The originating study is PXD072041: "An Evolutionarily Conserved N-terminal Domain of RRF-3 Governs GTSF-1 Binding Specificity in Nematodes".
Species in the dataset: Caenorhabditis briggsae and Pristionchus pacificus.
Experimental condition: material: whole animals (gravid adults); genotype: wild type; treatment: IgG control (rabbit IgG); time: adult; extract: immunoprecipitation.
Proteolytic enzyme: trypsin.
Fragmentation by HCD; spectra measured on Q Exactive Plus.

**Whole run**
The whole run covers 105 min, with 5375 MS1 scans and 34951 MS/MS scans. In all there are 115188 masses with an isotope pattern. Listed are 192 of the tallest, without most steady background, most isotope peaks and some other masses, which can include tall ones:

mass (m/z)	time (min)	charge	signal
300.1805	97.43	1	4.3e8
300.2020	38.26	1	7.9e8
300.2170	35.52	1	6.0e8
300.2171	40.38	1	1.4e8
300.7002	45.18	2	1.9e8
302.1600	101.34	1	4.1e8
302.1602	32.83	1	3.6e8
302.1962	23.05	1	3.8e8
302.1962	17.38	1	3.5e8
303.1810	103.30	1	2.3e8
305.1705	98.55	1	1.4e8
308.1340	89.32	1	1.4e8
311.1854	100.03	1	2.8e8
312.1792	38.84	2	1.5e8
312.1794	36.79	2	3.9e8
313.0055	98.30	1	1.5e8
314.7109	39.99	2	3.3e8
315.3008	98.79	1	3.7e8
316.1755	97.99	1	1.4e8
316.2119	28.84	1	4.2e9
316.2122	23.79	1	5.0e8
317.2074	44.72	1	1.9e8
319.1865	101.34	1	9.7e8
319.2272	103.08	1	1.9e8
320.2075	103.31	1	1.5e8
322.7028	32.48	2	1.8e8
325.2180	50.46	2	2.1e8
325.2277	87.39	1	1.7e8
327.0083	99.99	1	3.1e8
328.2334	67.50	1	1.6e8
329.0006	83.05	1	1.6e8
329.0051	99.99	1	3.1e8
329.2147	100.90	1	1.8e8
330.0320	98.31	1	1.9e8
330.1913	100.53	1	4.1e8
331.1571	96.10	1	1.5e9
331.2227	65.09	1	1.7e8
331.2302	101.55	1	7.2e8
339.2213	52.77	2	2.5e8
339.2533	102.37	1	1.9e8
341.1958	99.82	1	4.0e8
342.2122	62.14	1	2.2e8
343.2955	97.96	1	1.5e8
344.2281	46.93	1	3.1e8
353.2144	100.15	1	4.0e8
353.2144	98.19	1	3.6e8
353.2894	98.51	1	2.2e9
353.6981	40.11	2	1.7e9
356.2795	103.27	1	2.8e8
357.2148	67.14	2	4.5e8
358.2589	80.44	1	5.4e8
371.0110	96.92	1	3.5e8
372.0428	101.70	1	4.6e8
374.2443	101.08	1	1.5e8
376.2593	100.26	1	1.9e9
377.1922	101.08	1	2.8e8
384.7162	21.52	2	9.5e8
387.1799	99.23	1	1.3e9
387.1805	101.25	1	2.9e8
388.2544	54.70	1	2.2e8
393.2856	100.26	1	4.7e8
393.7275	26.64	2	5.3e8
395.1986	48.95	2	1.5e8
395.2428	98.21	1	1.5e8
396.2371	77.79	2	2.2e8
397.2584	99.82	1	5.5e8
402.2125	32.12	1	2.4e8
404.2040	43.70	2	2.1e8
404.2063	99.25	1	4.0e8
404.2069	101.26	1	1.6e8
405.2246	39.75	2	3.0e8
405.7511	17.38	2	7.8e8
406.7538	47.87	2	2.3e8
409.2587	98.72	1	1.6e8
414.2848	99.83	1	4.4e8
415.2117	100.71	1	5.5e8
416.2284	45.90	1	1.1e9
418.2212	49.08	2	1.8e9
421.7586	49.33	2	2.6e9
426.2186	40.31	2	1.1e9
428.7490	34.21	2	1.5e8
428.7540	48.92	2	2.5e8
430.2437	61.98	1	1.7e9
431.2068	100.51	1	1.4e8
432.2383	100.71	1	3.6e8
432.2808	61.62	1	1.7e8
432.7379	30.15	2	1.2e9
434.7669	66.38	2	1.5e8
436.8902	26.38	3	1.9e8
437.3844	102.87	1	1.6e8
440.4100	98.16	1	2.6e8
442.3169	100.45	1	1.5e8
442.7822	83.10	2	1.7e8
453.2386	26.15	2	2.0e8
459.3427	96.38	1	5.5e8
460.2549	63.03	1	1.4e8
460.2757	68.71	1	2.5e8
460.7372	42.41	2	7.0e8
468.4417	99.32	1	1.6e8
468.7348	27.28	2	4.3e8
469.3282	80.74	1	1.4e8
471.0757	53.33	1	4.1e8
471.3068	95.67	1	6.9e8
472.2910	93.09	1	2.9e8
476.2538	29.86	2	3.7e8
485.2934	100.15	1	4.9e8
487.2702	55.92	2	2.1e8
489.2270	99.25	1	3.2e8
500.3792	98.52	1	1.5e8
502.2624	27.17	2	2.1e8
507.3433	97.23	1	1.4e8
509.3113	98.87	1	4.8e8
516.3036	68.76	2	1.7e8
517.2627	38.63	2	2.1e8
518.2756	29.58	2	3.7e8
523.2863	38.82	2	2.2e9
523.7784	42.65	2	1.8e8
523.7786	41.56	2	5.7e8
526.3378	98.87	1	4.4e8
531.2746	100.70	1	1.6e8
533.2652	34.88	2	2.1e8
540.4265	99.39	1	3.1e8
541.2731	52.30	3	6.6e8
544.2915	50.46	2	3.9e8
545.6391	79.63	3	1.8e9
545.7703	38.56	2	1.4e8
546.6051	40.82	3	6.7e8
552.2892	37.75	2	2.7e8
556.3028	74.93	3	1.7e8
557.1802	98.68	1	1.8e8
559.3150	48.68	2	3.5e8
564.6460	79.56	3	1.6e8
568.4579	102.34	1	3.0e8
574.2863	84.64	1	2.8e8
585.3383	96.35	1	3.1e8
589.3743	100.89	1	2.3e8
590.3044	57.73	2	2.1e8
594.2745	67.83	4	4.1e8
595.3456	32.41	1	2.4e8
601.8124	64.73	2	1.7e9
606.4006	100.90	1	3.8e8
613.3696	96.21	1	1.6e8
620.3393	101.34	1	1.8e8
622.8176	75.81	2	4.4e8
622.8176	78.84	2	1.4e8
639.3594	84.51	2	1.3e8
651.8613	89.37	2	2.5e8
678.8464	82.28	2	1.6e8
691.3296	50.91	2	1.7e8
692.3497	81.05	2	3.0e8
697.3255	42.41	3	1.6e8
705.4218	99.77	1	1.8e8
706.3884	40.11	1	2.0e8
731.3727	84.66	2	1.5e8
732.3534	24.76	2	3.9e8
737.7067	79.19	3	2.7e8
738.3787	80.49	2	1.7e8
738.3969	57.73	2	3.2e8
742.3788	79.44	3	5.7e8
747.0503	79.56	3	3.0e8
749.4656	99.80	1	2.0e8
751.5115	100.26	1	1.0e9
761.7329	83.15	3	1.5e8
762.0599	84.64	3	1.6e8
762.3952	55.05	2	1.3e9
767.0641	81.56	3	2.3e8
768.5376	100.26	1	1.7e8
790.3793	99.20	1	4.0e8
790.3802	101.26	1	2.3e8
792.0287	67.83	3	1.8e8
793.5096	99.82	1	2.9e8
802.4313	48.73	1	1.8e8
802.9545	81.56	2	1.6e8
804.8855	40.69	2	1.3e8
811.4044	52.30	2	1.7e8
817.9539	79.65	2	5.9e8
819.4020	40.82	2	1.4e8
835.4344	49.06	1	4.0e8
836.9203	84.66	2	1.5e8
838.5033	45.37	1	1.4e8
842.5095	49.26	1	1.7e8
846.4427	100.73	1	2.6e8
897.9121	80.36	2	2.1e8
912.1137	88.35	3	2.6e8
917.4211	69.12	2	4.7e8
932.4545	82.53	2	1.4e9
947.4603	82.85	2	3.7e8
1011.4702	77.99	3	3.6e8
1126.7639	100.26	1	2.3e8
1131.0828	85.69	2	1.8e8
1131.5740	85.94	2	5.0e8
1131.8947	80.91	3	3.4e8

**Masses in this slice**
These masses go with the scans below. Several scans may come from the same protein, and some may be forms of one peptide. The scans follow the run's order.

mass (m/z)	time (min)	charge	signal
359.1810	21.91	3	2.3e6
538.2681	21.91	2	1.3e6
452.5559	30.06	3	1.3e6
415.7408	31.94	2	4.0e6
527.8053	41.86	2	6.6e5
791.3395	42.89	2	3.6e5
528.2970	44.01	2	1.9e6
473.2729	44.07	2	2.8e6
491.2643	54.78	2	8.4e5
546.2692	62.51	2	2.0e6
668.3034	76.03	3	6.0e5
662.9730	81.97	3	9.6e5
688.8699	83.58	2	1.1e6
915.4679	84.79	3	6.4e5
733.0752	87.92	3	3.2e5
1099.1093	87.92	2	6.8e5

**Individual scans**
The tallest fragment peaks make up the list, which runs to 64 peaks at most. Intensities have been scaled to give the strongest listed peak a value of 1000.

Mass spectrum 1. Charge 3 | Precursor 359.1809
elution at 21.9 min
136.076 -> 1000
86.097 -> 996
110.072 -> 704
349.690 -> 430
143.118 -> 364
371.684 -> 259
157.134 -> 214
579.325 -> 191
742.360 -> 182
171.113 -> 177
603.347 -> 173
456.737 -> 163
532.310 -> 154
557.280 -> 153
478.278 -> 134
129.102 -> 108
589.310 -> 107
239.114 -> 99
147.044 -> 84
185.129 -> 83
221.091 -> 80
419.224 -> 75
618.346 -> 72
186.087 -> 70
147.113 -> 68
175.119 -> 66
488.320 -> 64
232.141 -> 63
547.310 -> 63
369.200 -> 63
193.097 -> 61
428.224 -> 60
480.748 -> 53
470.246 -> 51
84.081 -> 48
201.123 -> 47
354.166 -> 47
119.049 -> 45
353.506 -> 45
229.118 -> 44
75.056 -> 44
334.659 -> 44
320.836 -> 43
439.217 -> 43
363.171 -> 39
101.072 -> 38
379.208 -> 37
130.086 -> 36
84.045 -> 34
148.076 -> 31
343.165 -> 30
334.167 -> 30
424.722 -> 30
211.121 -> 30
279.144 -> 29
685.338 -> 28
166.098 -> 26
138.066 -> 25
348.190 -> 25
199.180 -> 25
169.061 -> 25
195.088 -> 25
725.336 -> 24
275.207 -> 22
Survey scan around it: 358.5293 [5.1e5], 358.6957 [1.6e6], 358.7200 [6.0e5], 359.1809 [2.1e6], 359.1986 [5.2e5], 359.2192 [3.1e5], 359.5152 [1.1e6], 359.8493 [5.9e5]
Peptide: YGIGQSTHGR
Match probability: 99%
Source protein: Lam-3 (WBGene00109058, A0A2A6BM23, Pristionchus pacificus)
Interpreted peaks:
imm Q-NH3 84.045
imm L/I 86.097
imm Q 101.072
imm H 110.072
imm Y 136.076
GI-CO internal 143.118
GI internal 171.113
y1 175.119
GQ internal 186.087
a2 193.097
HG internal 195.088
TH-CO internal 211.121
b2 221.091
y2 232.141
TH internal 239.114
y5 2+ 279.144
y6-H2O 2+ 334.167
y6-NH3 2+ 334.659
precursor-NH3 3+ 353.506
y7-NH3 2+ 363.171
y3 369.200
y7 2+ 371.684
y8-H2O 2+ 419.224
y8 2+ 428.224
y9 2+ 456.737
y4 470.246
y5 557.280
y6 685.338
y7-NH3 725.336
y7 742.360

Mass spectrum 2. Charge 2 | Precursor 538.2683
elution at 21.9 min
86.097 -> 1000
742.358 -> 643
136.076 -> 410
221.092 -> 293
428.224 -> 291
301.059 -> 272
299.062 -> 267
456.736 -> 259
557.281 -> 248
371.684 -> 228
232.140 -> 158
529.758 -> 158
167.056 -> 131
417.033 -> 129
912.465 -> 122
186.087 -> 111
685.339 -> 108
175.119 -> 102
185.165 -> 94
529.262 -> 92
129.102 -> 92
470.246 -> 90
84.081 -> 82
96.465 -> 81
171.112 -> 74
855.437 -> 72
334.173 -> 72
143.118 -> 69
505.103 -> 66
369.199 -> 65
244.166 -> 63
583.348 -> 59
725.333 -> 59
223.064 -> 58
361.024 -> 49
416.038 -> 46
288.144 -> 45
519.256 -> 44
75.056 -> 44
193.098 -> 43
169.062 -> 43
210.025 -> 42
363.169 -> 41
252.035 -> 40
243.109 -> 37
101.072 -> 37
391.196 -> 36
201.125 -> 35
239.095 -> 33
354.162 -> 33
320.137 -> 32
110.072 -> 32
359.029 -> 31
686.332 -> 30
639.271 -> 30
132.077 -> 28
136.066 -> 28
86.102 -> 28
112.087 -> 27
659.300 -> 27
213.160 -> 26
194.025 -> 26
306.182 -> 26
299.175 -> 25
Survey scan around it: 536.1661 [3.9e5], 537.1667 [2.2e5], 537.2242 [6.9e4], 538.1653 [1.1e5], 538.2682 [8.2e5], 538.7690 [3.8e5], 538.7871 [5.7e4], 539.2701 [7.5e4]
The same neutral mass as scan 1, in a different charge state and at about the same time. Recurring here: scan 1's y3, y4, y5, y6, y7, y7 2+, y8 2+ and y9 2+.
Peptide: YGIGQSTHGR
Match probability: 99%
Source protein: Lam-3 (WBGene00109058, A0A2A6BM23, Pristionchus pacificus)
Interpreted peaks:
imm L/I 86.097
imm Q 101.072
imm H 110.072
imm R-NH3 112.087
imm Y 136.076
GI-CO internal 143.118
GI internal 171.112
y1 175.119
GQ internal 186.087
a2 193.098
b2 221.092
y2 232.140
a3 306.182
b3 334.173
y7-NH3 2+ 363.169
y3 369.199
y7 2+ 371.684
b4 391.196
y8 2+ 428.224
y9 2+ 456.736
y4 470.246
b5 519.256
precursor-H2O 2+ 529.262
precursor-NH3 2+ 529.758
y5 557.281
y6 685.339
y7-NH3 725.333
y7 742.358
y8 855.437
y9 912.465

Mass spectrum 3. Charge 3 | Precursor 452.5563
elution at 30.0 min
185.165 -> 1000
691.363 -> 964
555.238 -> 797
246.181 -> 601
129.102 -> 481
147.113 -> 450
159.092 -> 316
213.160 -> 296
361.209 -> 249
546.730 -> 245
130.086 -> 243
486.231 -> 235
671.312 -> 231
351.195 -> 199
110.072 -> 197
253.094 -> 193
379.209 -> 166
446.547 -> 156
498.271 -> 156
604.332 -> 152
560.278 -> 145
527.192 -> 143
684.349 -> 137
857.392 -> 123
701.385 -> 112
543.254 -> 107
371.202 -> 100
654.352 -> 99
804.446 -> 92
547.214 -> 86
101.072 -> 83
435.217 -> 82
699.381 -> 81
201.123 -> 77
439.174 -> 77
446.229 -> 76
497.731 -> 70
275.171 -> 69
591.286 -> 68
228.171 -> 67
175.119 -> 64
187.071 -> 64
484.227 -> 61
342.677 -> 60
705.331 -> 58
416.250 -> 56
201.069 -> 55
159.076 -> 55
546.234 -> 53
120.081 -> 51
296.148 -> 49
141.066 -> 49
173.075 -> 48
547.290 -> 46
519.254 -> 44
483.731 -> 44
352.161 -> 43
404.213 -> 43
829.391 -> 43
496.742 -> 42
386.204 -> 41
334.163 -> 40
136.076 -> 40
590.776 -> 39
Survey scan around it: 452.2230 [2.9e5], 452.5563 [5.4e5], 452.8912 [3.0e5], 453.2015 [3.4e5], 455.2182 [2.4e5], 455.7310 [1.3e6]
Peptide: RVDDGQWHDVK selected as M+1
Match probability: 99%
Source protein: Lam-3 (WBGene00109058, A0A2A6BM23, Pristionchus pacificus)
Interpreted peaks:
imm Q 101.072
imm H 110.072
b2-NH3 2+ 120.081
y1-H2O 129.102
y1-NH3 130.086
y1 147.113
imm W 159.092
y2-H2O 228.171
y2 246.181
HD internal 253.094
y5-NH3 2+ 334.163
y5 2+ 342.677
HDV internal 352.161
y3 361.209
b3 371.202
y7 2+ 435.217
WHD internal 439.174
precursor-NH3 3+ 446.547
b4 486.231
b8 2+ 497.731
y4 498.271
b5 543.254
b9-H2O 2+ 546.234
b9-NH3 2+ 546.730
b9 2+ 555.238
y10-H2O 2+ 590.776
b6 671.312
y5 684.349
a7 829.391
b7 857.392

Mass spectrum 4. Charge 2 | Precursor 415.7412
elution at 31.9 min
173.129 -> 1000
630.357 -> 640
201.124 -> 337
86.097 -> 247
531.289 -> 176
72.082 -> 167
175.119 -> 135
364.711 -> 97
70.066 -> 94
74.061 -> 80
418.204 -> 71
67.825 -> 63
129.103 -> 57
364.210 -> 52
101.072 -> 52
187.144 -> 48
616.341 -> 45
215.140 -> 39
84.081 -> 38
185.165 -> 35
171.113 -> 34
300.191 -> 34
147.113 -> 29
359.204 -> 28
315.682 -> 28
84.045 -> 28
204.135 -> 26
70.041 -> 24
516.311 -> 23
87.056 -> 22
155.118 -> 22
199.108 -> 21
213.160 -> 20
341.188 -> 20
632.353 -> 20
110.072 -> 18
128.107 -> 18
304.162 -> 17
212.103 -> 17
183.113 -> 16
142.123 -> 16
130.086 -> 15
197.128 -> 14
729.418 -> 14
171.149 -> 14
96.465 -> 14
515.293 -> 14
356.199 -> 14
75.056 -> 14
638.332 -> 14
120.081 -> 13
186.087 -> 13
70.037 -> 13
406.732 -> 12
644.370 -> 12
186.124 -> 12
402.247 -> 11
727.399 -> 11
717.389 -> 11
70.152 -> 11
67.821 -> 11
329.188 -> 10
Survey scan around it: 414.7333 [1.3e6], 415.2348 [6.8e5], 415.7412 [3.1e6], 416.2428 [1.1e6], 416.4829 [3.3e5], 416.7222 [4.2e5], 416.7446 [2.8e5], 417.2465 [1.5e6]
Peptide: TVVLNER
Match probability: 90%
Source protein: Lam-3 (WBGene00109058, A0A2A6BM23, Pristionchus pacificus)
Interpreted peaks:
imm V 72.082
a1 74.061
imm E-H2O 84.045
imm L/I 86.097
imm N 87.056
a2 173.129
y1 175.119
b2-H2O 183.113
VL-CO internal 185.165
b2 201.124
VL internal 213.160
b3 300.191
y2 304.162
y5 2+ 315.682
precursor-H2O 2+ 406.732
y3 418.204
y4 531.289
y5 630.357

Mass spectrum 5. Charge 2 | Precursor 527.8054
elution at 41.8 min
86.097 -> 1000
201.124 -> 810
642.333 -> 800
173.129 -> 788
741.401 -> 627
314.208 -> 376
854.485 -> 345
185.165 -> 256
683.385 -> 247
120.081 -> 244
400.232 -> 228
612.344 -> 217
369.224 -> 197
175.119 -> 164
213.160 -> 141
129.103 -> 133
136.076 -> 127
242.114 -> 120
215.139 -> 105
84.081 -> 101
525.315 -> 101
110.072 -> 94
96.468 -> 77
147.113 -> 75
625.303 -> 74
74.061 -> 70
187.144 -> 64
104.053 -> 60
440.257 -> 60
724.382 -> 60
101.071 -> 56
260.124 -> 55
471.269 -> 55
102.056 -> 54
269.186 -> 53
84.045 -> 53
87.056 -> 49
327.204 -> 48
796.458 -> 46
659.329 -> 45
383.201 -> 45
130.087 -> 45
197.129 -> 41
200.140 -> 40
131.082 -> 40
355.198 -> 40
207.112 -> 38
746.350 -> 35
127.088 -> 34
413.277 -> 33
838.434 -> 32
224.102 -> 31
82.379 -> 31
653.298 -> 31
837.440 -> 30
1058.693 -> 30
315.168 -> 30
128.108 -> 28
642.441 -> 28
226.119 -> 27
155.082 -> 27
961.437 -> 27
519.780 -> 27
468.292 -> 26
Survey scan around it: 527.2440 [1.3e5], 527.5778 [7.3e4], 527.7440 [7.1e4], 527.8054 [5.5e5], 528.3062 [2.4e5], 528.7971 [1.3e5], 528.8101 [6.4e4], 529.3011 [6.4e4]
Peptide: SIIVNGAPQR
Match probability: 90%
Source protein: Lam-3 (WBGene00109058, A0A2A6BM23, Pristionchus pacificus)
Interpreted peaks:
imm Q-NH3 84.045
imm L/I 86.097
imm N 87.056
imm Q 101.071
a2 173.129
y1 175.119
IV-CO internal 185.165
b2 201.124
IV internal 213.160
PQ internal 226.119
b3 314.208
IVN internal 327.204
y3-NH3 383.201
y3 400.232
b4 413.277
y4 471.269
y6-NH3 625.303
y6 642.333
y7 741.401
y8 854.485

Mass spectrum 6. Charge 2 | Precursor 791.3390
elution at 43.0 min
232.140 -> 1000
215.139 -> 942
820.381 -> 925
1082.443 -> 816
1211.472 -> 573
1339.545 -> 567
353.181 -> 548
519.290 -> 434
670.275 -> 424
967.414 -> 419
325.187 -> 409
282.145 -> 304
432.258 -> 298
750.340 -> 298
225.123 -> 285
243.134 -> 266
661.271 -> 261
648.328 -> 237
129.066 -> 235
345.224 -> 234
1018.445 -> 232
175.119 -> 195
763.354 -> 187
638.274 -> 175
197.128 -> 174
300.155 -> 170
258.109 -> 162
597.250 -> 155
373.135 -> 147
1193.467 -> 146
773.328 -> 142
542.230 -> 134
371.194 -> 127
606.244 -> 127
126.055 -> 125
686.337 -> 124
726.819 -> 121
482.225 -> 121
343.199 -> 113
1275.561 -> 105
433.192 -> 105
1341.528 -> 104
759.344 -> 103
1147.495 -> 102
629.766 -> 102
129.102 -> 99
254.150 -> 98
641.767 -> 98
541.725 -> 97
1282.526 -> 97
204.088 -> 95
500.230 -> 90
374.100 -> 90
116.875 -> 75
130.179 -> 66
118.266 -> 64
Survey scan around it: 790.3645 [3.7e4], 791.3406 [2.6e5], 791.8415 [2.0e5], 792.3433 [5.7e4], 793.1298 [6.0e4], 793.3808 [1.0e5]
Peptide: EIGAEDM(ox)GDESSIGR
Match probability: 99%
Source protein: Lam-3 (WBGene00109058, A0A2A6BM23, Pristionchus pacificus)
Interpreted peaks:
GA internal 129.066
y1 175.119
a2 215.139
b2-H2O 225.123
y2 232.140
b2 243.134
GAE internal 258.109
b3-H2O 282.145
b3 300.155
a4 343.199
y3 345.224
b4-H2O 353.181
b4 371.194
GAED internal 373.135
y4 432.258
b5-H2O 482.225
b5 500.230
y5 519.290
y10 2+ 541.725
b6-H2O 597.250
y11 2+ 606.244
y13-CH4SO 2+ 638.274
y12 2+ 641.767
y6 648.328
y13-H2O 2+ 661.271
y13 2+ 670.275
y14 2+ 726.819
precursor-CH4SO 2+ 759.344
y7 763.354
y8 820.381
y9 967.414
y10-CH4SO 1018.445
y10 1082.443
y11-H2O 1193.467
y11 1211.472
y12 1282.526
y13 1339.545

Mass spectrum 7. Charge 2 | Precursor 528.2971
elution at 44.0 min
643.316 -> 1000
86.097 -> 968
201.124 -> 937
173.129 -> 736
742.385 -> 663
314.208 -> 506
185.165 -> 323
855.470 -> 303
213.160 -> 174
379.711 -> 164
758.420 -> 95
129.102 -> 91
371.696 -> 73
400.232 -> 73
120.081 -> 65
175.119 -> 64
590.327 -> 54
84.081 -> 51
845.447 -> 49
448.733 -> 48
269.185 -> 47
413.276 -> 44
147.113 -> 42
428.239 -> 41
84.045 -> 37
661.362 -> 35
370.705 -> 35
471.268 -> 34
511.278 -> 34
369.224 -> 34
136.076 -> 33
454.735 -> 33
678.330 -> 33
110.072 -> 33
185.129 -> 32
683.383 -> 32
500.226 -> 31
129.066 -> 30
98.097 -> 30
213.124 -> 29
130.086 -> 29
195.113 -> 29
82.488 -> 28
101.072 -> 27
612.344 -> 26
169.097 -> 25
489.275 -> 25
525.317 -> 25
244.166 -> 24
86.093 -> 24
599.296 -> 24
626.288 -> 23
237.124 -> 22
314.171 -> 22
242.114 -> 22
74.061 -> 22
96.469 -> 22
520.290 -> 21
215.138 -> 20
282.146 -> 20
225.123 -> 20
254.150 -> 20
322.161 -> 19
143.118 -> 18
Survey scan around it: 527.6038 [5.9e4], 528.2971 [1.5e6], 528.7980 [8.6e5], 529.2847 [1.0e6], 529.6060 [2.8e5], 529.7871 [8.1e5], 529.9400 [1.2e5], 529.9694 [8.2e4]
Against scan 5, this peptide measures about 0.98 Da heavier. Shared peaks include that scan's b2, b3, b4, y1, y3 and y4. Moved by the same mass: that scan's y6 to 643.316, y7 to 742.385, y8 to 855.470.
Peptide: SIIVN(deam)GAPQR
Match probability: 98%
Source protein: Lam-3 (WBGene00109058, A0A2A6BM23, Pristionchus pacificus)
Interpreted peaks:
imm Q-NH3 84.045
imm L/I 86.097
imm Q 101.072
GA internal 129.066
AP internal 169.097
a2 173.129
y1 175.119
IV-CO internal 185.165
b2 201.124
IV internal 213.160
b3 314.208
y6 2+ 322.161
y7 2+ 371.696
y3 400.232
b4 413.276
y8 2+ 428.239
y4 471.268
b5-NH3 511.278
y6-NH3 626.288
y6 643.316
y7 742.385
y8 855.470

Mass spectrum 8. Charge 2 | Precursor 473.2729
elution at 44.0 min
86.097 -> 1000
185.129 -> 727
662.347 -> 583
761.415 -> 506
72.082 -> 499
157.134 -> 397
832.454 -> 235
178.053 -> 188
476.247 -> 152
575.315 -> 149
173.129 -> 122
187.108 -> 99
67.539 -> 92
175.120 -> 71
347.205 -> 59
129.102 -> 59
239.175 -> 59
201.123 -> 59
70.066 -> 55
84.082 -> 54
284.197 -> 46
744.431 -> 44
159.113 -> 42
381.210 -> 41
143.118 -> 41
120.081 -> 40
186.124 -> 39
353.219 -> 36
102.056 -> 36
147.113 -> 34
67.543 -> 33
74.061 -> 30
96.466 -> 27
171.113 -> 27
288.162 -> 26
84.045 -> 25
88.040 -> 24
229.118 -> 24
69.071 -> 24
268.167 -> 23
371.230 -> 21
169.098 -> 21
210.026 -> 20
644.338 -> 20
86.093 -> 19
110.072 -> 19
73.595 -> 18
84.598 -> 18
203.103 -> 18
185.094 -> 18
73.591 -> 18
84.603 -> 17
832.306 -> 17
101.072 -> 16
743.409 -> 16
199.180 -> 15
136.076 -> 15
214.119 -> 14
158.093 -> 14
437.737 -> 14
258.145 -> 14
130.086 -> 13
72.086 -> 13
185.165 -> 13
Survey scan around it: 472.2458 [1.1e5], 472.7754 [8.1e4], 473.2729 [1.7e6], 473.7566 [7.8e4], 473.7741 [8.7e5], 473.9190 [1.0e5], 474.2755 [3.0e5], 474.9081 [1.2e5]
Peptide: IAVSVEATR
Match probability: 99%
Source protein: Lam-3 (WBGene00109058, A0A2A6BM23, Pristionchus pacificus)
Interpreted peaks:
imm V 72.082
imm T 74.061
imm E-H2O 84.045
imm L/I 86.097
imm E 102.056
AV-CO internal 143.118
a2 157.134
y1-NH3 158.093
VS-CO internal 159.113
VS-H2O internal 169.098
AV internal 171.113
y1 175.120
b2 185.129
VS internal 187.108
VE-CO internal 201.123
VE internal 229.118
AVS internal 258.145
b3 284.197
y5 2+ 288.162
y3 347.205
b4-H2O 353.219
b4 371.230
y7 2+ 381.210
y4 476.247
y5 575.315
y6-H2O 644.338
y6 662.347
y7-H2O 743.409
y7 761.415
y8 832.454

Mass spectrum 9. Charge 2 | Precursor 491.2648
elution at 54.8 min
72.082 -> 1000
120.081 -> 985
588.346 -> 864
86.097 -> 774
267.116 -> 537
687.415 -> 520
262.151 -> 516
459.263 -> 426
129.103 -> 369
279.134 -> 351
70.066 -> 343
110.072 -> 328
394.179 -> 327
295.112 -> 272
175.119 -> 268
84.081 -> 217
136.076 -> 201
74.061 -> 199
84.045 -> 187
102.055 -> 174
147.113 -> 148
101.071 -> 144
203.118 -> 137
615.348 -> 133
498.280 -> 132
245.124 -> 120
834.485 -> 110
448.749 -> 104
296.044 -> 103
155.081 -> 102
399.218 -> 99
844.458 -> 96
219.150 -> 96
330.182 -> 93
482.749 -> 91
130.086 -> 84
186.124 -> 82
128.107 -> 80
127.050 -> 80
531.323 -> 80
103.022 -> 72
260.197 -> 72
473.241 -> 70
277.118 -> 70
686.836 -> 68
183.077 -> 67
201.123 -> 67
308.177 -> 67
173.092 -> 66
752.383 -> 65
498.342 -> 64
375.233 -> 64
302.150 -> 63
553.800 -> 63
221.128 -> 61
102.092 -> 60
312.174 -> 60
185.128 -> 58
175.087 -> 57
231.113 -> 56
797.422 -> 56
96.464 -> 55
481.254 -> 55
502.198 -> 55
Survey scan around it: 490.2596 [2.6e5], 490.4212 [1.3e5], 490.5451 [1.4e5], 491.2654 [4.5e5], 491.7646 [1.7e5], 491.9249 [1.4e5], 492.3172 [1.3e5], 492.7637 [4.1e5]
Peptide: M(ox)FVGGVISR
Match probability: 99%
Source protein: Lam-3 (WBGene00109058, A0A2A6BM23, Pristionchus pacificus)
Interpreted peaks:
imm V 72.082
imm L/I 86.097
imm F 120.081
y1 175.119
IS internal 201.123
b2-CH4SO 231.113
y2-NH3 245.124
y2 262.151
a2 267.116
b2 295.112
b3-CH4SO 330.182
y3 375.233
b3 394.179
precursor-CH4SO 2+ 459.263
precursor-NH3 2+ 482.749
y5 531.323
y6 588.346
y7 687.415
y8 834.485

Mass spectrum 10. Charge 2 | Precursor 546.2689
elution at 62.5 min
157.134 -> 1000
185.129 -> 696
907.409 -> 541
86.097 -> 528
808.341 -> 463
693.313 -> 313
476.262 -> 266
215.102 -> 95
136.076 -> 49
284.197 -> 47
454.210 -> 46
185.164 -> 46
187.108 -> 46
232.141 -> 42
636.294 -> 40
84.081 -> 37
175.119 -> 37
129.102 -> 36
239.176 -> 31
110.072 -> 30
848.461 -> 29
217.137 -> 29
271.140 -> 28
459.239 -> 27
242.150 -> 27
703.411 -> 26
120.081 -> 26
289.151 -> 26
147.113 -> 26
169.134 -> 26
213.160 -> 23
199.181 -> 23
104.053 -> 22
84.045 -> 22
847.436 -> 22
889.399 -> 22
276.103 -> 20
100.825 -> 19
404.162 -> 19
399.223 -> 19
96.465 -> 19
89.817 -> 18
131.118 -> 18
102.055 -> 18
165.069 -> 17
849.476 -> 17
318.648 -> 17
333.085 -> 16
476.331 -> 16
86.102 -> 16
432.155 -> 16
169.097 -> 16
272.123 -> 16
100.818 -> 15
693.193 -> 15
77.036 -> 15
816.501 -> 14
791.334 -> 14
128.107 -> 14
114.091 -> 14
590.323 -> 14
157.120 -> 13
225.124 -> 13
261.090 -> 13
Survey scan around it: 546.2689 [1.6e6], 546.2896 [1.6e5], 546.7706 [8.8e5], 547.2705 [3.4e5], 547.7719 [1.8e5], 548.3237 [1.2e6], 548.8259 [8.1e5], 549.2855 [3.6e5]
Peptide: AIVDGC(cam)PFGR
Match probability: 99%
Source protein: Lam-3 (WBGene00109058, A0A2A6BM23, Pristionchus pacificus)
Interpreted peaks:
imm L/I 86.097
imm F 120.081
a2 157.134
y1 175.119
b2 185.129
IV-CO internal 185.164
VD-CO internal 187.108
IV internal 213.160
VD internal 215.102
y2 232.141
VDG internal 272.123
b3 284.197
y5 2+ 318.648
DGC(cam) internal 333.085
b4 399.223
VDGC(cam) internal 432.155
y8 2+ 454.210
y4-NH3 459.239
y4 476.262
y5 636.294
y6 693.313
y7 808.341
y8-H2O 889.399
y8 907.409

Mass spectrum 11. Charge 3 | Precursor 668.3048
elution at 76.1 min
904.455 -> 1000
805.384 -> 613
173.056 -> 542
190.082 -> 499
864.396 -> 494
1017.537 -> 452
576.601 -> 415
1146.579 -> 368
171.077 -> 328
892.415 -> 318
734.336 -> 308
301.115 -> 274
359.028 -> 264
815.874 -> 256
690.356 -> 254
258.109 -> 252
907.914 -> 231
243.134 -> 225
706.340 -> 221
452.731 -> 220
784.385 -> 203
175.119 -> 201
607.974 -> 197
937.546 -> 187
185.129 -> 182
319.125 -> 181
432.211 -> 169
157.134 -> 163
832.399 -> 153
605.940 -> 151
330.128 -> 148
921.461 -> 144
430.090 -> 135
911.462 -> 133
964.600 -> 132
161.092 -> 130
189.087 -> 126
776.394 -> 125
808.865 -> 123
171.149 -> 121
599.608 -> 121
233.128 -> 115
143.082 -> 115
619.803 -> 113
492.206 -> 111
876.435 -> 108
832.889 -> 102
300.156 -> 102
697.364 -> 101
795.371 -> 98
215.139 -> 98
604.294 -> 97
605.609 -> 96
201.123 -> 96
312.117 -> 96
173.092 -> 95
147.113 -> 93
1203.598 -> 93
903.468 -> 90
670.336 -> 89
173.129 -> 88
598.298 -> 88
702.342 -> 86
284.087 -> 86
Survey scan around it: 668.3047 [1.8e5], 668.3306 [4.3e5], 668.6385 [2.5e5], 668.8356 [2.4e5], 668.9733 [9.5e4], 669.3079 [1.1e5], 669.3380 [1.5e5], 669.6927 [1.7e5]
Peptide: STSPYNDGLM(ox)HSVFFER
Match probability: 99%
Source protein: Lam-3 (WBGene00109058, A0A2A6BM23, Pristionchus pacificus)
Interpreted peaks:
a2 161.092
b2-H2O 171.077
y1 175.119
b2 189.087
b3-H2O 258.109
y14 3+ 576.601
y4 598.298
y15 3+ 605.609
y15 3+ isotope 605.940
y10 2+ 619.803
y5 697.364
y12-CH4SO 2+ 702.342
y12 2+ 734.336
y13 2+ 815.874
y14-CH4SO 2+ 832.399
y14 2+ 864.396
y15 2+ 907.914
y7 921.461

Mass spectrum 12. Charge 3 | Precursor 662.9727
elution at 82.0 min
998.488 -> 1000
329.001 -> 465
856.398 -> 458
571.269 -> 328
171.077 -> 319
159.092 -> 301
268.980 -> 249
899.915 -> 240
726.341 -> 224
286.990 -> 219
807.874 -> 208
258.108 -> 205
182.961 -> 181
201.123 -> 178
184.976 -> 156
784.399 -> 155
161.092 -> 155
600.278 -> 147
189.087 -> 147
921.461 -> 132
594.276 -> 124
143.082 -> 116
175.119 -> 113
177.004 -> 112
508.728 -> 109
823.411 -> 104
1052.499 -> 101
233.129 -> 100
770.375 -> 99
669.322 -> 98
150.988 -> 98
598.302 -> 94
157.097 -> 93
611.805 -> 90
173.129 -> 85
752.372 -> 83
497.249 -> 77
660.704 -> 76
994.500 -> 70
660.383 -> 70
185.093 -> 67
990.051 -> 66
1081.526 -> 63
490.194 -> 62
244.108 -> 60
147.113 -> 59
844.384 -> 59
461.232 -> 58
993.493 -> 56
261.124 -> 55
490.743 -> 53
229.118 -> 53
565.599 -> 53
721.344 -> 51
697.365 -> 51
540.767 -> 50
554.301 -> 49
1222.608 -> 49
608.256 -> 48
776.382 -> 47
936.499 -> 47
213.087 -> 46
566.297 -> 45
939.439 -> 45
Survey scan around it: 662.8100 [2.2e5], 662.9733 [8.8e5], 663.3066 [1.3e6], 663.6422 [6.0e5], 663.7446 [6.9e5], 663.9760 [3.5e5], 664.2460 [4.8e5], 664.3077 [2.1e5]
Relative to scan 11, the neutral mass is about 16.00 Da lighter. Shared peaks include scan 11's b2, y1, y4, y5 and y7. Moved by the same mass, divided by the ion's charge: that scan's y10 2+ to 611.805, y12 2+ to 726.341, y13 2+ to 807.874, y14 2+ to 856.398, y14 3+ to 571.269.
Peptide: STSPYNDGLMHSVFFER
Match probability: 99%
Source protein: Lam-3 (WBGene00109058, A0A2A6BM23, Pristionchus pacificus)
Interpreted peaks:
a2 161.092
b2-H2O 171.077
y1 175.119
b2 189.087
b3-H2O 258.108
y7 2+ 461.232
PYND internal 490.194
y14 3+ 571.269
y4 598.302
y15 3+ 600.278
y10 2+ 611.805
y11 2+ 669.322
y5 697.365
y12 2+ 726.341
y6 784.399
y13 2+ 807.874
y14 2+ 856.398
y15 2+ 899.915
y7 921.461
y8 1052.499
y10 1222.608

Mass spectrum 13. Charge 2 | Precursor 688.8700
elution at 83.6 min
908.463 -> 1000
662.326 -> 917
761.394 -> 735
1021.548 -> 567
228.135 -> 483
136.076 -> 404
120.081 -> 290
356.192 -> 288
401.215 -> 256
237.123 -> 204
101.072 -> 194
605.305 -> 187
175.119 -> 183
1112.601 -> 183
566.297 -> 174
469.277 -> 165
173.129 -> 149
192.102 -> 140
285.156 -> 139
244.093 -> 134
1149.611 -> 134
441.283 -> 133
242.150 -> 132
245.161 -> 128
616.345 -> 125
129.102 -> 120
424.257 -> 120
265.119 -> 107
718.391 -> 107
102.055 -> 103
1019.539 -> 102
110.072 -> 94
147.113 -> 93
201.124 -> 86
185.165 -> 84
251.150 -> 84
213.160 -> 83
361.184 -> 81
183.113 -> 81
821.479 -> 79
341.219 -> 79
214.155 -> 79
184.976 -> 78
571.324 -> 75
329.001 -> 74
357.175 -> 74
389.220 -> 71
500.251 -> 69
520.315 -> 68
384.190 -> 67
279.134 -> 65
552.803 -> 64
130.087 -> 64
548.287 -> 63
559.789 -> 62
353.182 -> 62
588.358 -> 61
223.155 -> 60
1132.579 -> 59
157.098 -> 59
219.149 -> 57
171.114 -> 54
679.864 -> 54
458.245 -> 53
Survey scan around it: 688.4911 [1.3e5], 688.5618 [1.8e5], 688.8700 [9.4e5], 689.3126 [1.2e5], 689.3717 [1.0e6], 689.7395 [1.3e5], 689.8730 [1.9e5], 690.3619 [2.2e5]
Peptide: AGVQLFVGGFPER
Match probability: 99%
Source protein: Lam-3 (WBGene00109058, A0A2A6BM23, Pristionchus pacificus)
Interpreted peaks:
a2 101.072
imm E 102.055
imm F 120.081
GV-CO internal 129.102
GV internal 157.098
y1 175.119
QL-CO internal 214.155
b3 228.135
QL internal 242.150
GVQ internal 285.156
VQL internal 341.219
b4 356.192
y3-NH3 384.190
QLF internal 389.220
y3 401.215
a5 441.283
b5 469.277
y4 548.287
y10-H2O 2+ 566.297
y5 605.305
b6 616.345
y6 662.326
precursor-H2O 2+ 679.864
y7 761.394
y8 908.463
y9 1021.548
y10-NH3 1132.579
y10 1149.611

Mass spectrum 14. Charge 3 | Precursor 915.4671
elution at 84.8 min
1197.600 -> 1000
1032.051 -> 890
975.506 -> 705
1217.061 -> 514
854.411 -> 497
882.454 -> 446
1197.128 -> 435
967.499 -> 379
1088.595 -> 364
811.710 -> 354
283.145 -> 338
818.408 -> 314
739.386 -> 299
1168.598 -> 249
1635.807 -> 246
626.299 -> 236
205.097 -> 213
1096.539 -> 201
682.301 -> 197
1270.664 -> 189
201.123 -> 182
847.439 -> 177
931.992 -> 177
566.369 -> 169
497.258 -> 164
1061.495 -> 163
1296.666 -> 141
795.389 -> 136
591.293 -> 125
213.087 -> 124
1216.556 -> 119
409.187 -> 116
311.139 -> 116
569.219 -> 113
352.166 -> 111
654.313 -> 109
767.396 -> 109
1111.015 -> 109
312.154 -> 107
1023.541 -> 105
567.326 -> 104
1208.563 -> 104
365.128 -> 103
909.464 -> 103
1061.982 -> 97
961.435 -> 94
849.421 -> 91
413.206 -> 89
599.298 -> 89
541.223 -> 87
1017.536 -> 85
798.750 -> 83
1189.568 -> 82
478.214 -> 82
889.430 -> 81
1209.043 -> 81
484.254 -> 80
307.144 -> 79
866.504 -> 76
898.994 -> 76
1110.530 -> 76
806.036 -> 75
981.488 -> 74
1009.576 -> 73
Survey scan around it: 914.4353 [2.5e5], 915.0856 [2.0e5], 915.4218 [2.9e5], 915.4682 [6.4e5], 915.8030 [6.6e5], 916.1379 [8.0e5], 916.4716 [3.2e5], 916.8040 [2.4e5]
Peptide: GFFGC(cam)ILSVKPNQVTELDIENAHR
Match probability: 99%
Source protein: Lam-3 (WBGene00109058, A0A2A6BM23, Pristionchus pacificus)
Interpreted peaks:
LS internal 201.123
b2 205.097
b3 352.166
FGC(cam) internal 365.128
b4 409.187
FGC(cam)I internal 478.214
y8 2+ 484.254
y4 497.258
a5 541.223
b5 569.219
y10 2+ 599.298
y5 626.299
a6 654.313
b6 682.301
y6 739.386
a7 767.396
b7 795.389
y14 2+ 818.408
y22 3+ 847.439
y7 854.411
y15 2+ 882.454
precursor-H2O 3+ 909.464
y16 2+ 931.992
y8 967.499
y17 2+ 975.506
b9 981.488
y18-NH3 2+ 1023.541
y18 2+ 1032.051
y19 2+ 1088.595
y9 1096.539
y20 2+ 1168.598
y21 2+ 1197.128
y10 1197.600
y22 2+ 1270.664
y11 1296.666
y14 1635.807

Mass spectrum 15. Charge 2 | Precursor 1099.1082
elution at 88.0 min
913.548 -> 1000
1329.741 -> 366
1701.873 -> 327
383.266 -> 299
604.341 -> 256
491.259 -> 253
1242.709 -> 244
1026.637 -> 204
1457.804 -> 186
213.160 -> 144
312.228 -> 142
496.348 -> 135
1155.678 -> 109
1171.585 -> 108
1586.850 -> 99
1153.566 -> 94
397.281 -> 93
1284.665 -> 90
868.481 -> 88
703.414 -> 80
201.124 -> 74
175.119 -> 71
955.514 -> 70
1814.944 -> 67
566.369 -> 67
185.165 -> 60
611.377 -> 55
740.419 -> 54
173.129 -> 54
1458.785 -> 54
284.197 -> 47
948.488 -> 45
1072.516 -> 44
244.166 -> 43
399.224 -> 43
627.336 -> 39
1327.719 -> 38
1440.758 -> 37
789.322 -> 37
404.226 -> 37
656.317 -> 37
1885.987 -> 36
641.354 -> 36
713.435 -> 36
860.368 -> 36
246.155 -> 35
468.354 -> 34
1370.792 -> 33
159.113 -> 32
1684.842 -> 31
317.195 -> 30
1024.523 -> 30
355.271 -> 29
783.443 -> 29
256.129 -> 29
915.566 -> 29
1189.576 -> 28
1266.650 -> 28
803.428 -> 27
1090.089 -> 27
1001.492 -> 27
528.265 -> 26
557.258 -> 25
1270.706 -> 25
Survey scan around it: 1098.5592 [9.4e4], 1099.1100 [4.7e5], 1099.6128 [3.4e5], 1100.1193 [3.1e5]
Peptide: LVVAIDEQSSEIPLVISSAAR
Match probability: 99%
Source protein: Lam-3 (WBGene00109058, A0A2A6BM23, Pristionchus pacificus)
Interpreted peaks:
IS-CO internal 173.129
y1 175.119
a2 185.165
IS internal 201.124
b2 213.160
y2 246.155
VAI internal 284.197
b3 312.228
y3 317.195
a4 355.271
b4 383.266
VAID internal 399.224
y4 404.226
a5 468.354
y5 491.259
b5 496.348
y6 604.341
b6 611.377
y7 703.414
b7 740.419
b8 868.481
y9 913.548
b9 955.514
b10-H2O 1024.523
y10 1026.637
b11-H2O 1153.566
y11 1155.678
b11 1171.585
y12 1242.709
b12-H2O 1266.650
b12 1284.665
y13 1329.741
y14-NH3 1440.758
y14 1457.804
y15 1586.850
y16-NH3 1684.842
y16 1701.873
y17 1814.944
y18 1885.987

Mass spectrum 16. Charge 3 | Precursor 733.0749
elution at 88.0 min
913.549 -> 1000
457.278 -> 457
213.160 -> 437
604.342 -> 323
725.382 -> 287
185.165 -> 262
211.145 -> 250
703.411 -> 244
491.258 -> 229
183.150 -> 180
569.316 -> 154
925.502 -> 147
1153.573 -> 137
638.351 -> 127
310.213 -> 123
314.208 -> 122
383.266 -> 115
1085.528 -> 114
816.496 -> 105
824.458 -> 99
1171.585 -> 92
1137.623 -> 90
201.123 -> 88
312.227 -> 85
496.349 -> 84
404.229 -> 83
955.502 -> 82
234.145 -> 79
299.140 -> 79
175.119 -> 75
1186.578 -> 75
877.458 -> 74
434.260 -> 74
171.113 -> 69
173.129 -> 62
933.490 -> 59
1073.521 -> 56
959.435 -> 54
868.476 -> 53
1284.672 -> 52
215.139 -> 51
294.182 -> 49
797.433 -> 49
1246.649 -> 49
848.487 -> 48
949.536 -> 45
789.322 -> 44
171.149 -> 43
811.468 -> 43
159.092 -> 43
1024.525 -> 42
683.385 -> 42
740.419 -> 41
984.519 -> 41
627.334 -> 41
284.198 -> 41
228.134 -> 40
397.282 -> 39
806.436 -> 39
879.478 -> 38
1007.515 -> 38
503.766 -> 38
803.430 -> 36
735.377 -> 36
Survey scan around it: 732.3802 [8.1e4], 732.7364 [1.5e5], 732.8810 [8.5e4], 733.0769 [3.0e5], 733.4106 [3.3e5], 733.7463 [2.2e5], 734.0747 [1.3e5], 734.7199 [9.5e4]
The same neutral mass as scan 15, at another charge and at about the same time. The peaks in common include scan 15's b11, b12, y1, y4, y5, y6, y7 and y9.
Peptide: LVVAIDEQSSEIPLVISSAAR
Match probability: 99%
Source protein: Lam-3 (WBGene00109058, A0A2A6BM23, Pristionchus pacificus)
Interpreted peaks:
VA internal 171.113
IS-CO internal 173.129
y1 175.119
IP-CO internal 183.150
a2 185.165
IS internal 201.123
IP internal 211.145
b2 213.160
VAI internal 284.198
PLV internal 310.213
b3 312.227
b4 383.266
y4 404.229
y9 2+ 457.278
y5 491.258
b5 496.349
y6 604.342
y7 703.411
b7 740.419
y8 816.496
b8 868.476
y9 913.549
b9 955.502
y19-NH3 2+ 984.519
b10-H2O 1024.525
b11-H2O 1153.573
b11 1171.585
b12 1284.672

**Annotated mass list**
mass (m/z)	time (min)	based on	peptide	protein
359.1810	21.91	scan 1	YGIGQSTHGR	Lam-3 (A0A2A6BM23)
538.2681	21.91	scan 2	YGIGQSTHGR	Lam-3 (A0A2A6BM23)
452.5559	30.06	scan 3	RVDDGQWHDVK selected as M+1	Lam-3 (A0A2A6BM23)
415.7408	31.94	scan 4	TVVLNER	Lam-3 (A0A2A6BM23)
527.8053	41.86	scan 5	SIIVNGAPQR	Lam-3 (A0A2A6BM23)
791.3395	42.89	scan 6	EIGAEDM(ox)GDESSIGR	Lam-3 (A0A2A6BM23)
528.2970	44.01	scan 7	SIIVN(deam)GAPQR	Lam-3 (A0A2A6BM23)
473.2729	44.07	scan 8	IAVSVEATR	Lam-3 (A0A2A6BM23)
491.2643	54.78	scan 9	M(ox)FVGGVISR	Lam-3 (A0A2A6BM23)
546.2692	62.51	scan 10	AIVDGC(cam)PFGR	Lam-3 (A0A2A6BM23)
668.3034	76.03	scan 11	STSPYNDGLM(ox)HSVFFER	Lam-3 (A0A2A6BM23)
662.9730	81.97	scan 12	STSPYNDGLMHSVFFER	Lam-3 (A0A2A6BM23)
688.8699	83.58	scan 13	AGVQLFVGGFPER	Lam-3 (A0A2A6BM23)
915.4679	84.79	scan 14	GFFGC(cam)ILSVKPNQVTELDIENAHR	Lam-3 (A0A2A6BM23)
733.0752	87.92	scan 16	LVVAIDEQSSEIPLVISSAAR	Lam-3 (A0A2A6BM23)
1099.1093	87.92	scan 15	LVVAIDEQSSEIPLVISSAAR	Lam-3 (A0A2A6BM23)

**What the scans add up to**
- Scans 1, 2, 3, 4, 5, 6, 7, 8, 9, 10, 11, 12, 13, 14, 15 and 16: 12 peptides of Lam-3 (WBGene00109058, A0A2A6BM23, Pristionchus pacificus). These scans cover residues 2275-2298, 2415-2431, 2444-2471, 2599-2608, 2672-2689, 2722-2730, 2748-2757, 2873-2902 and 2953-2962 of its 2969 residues.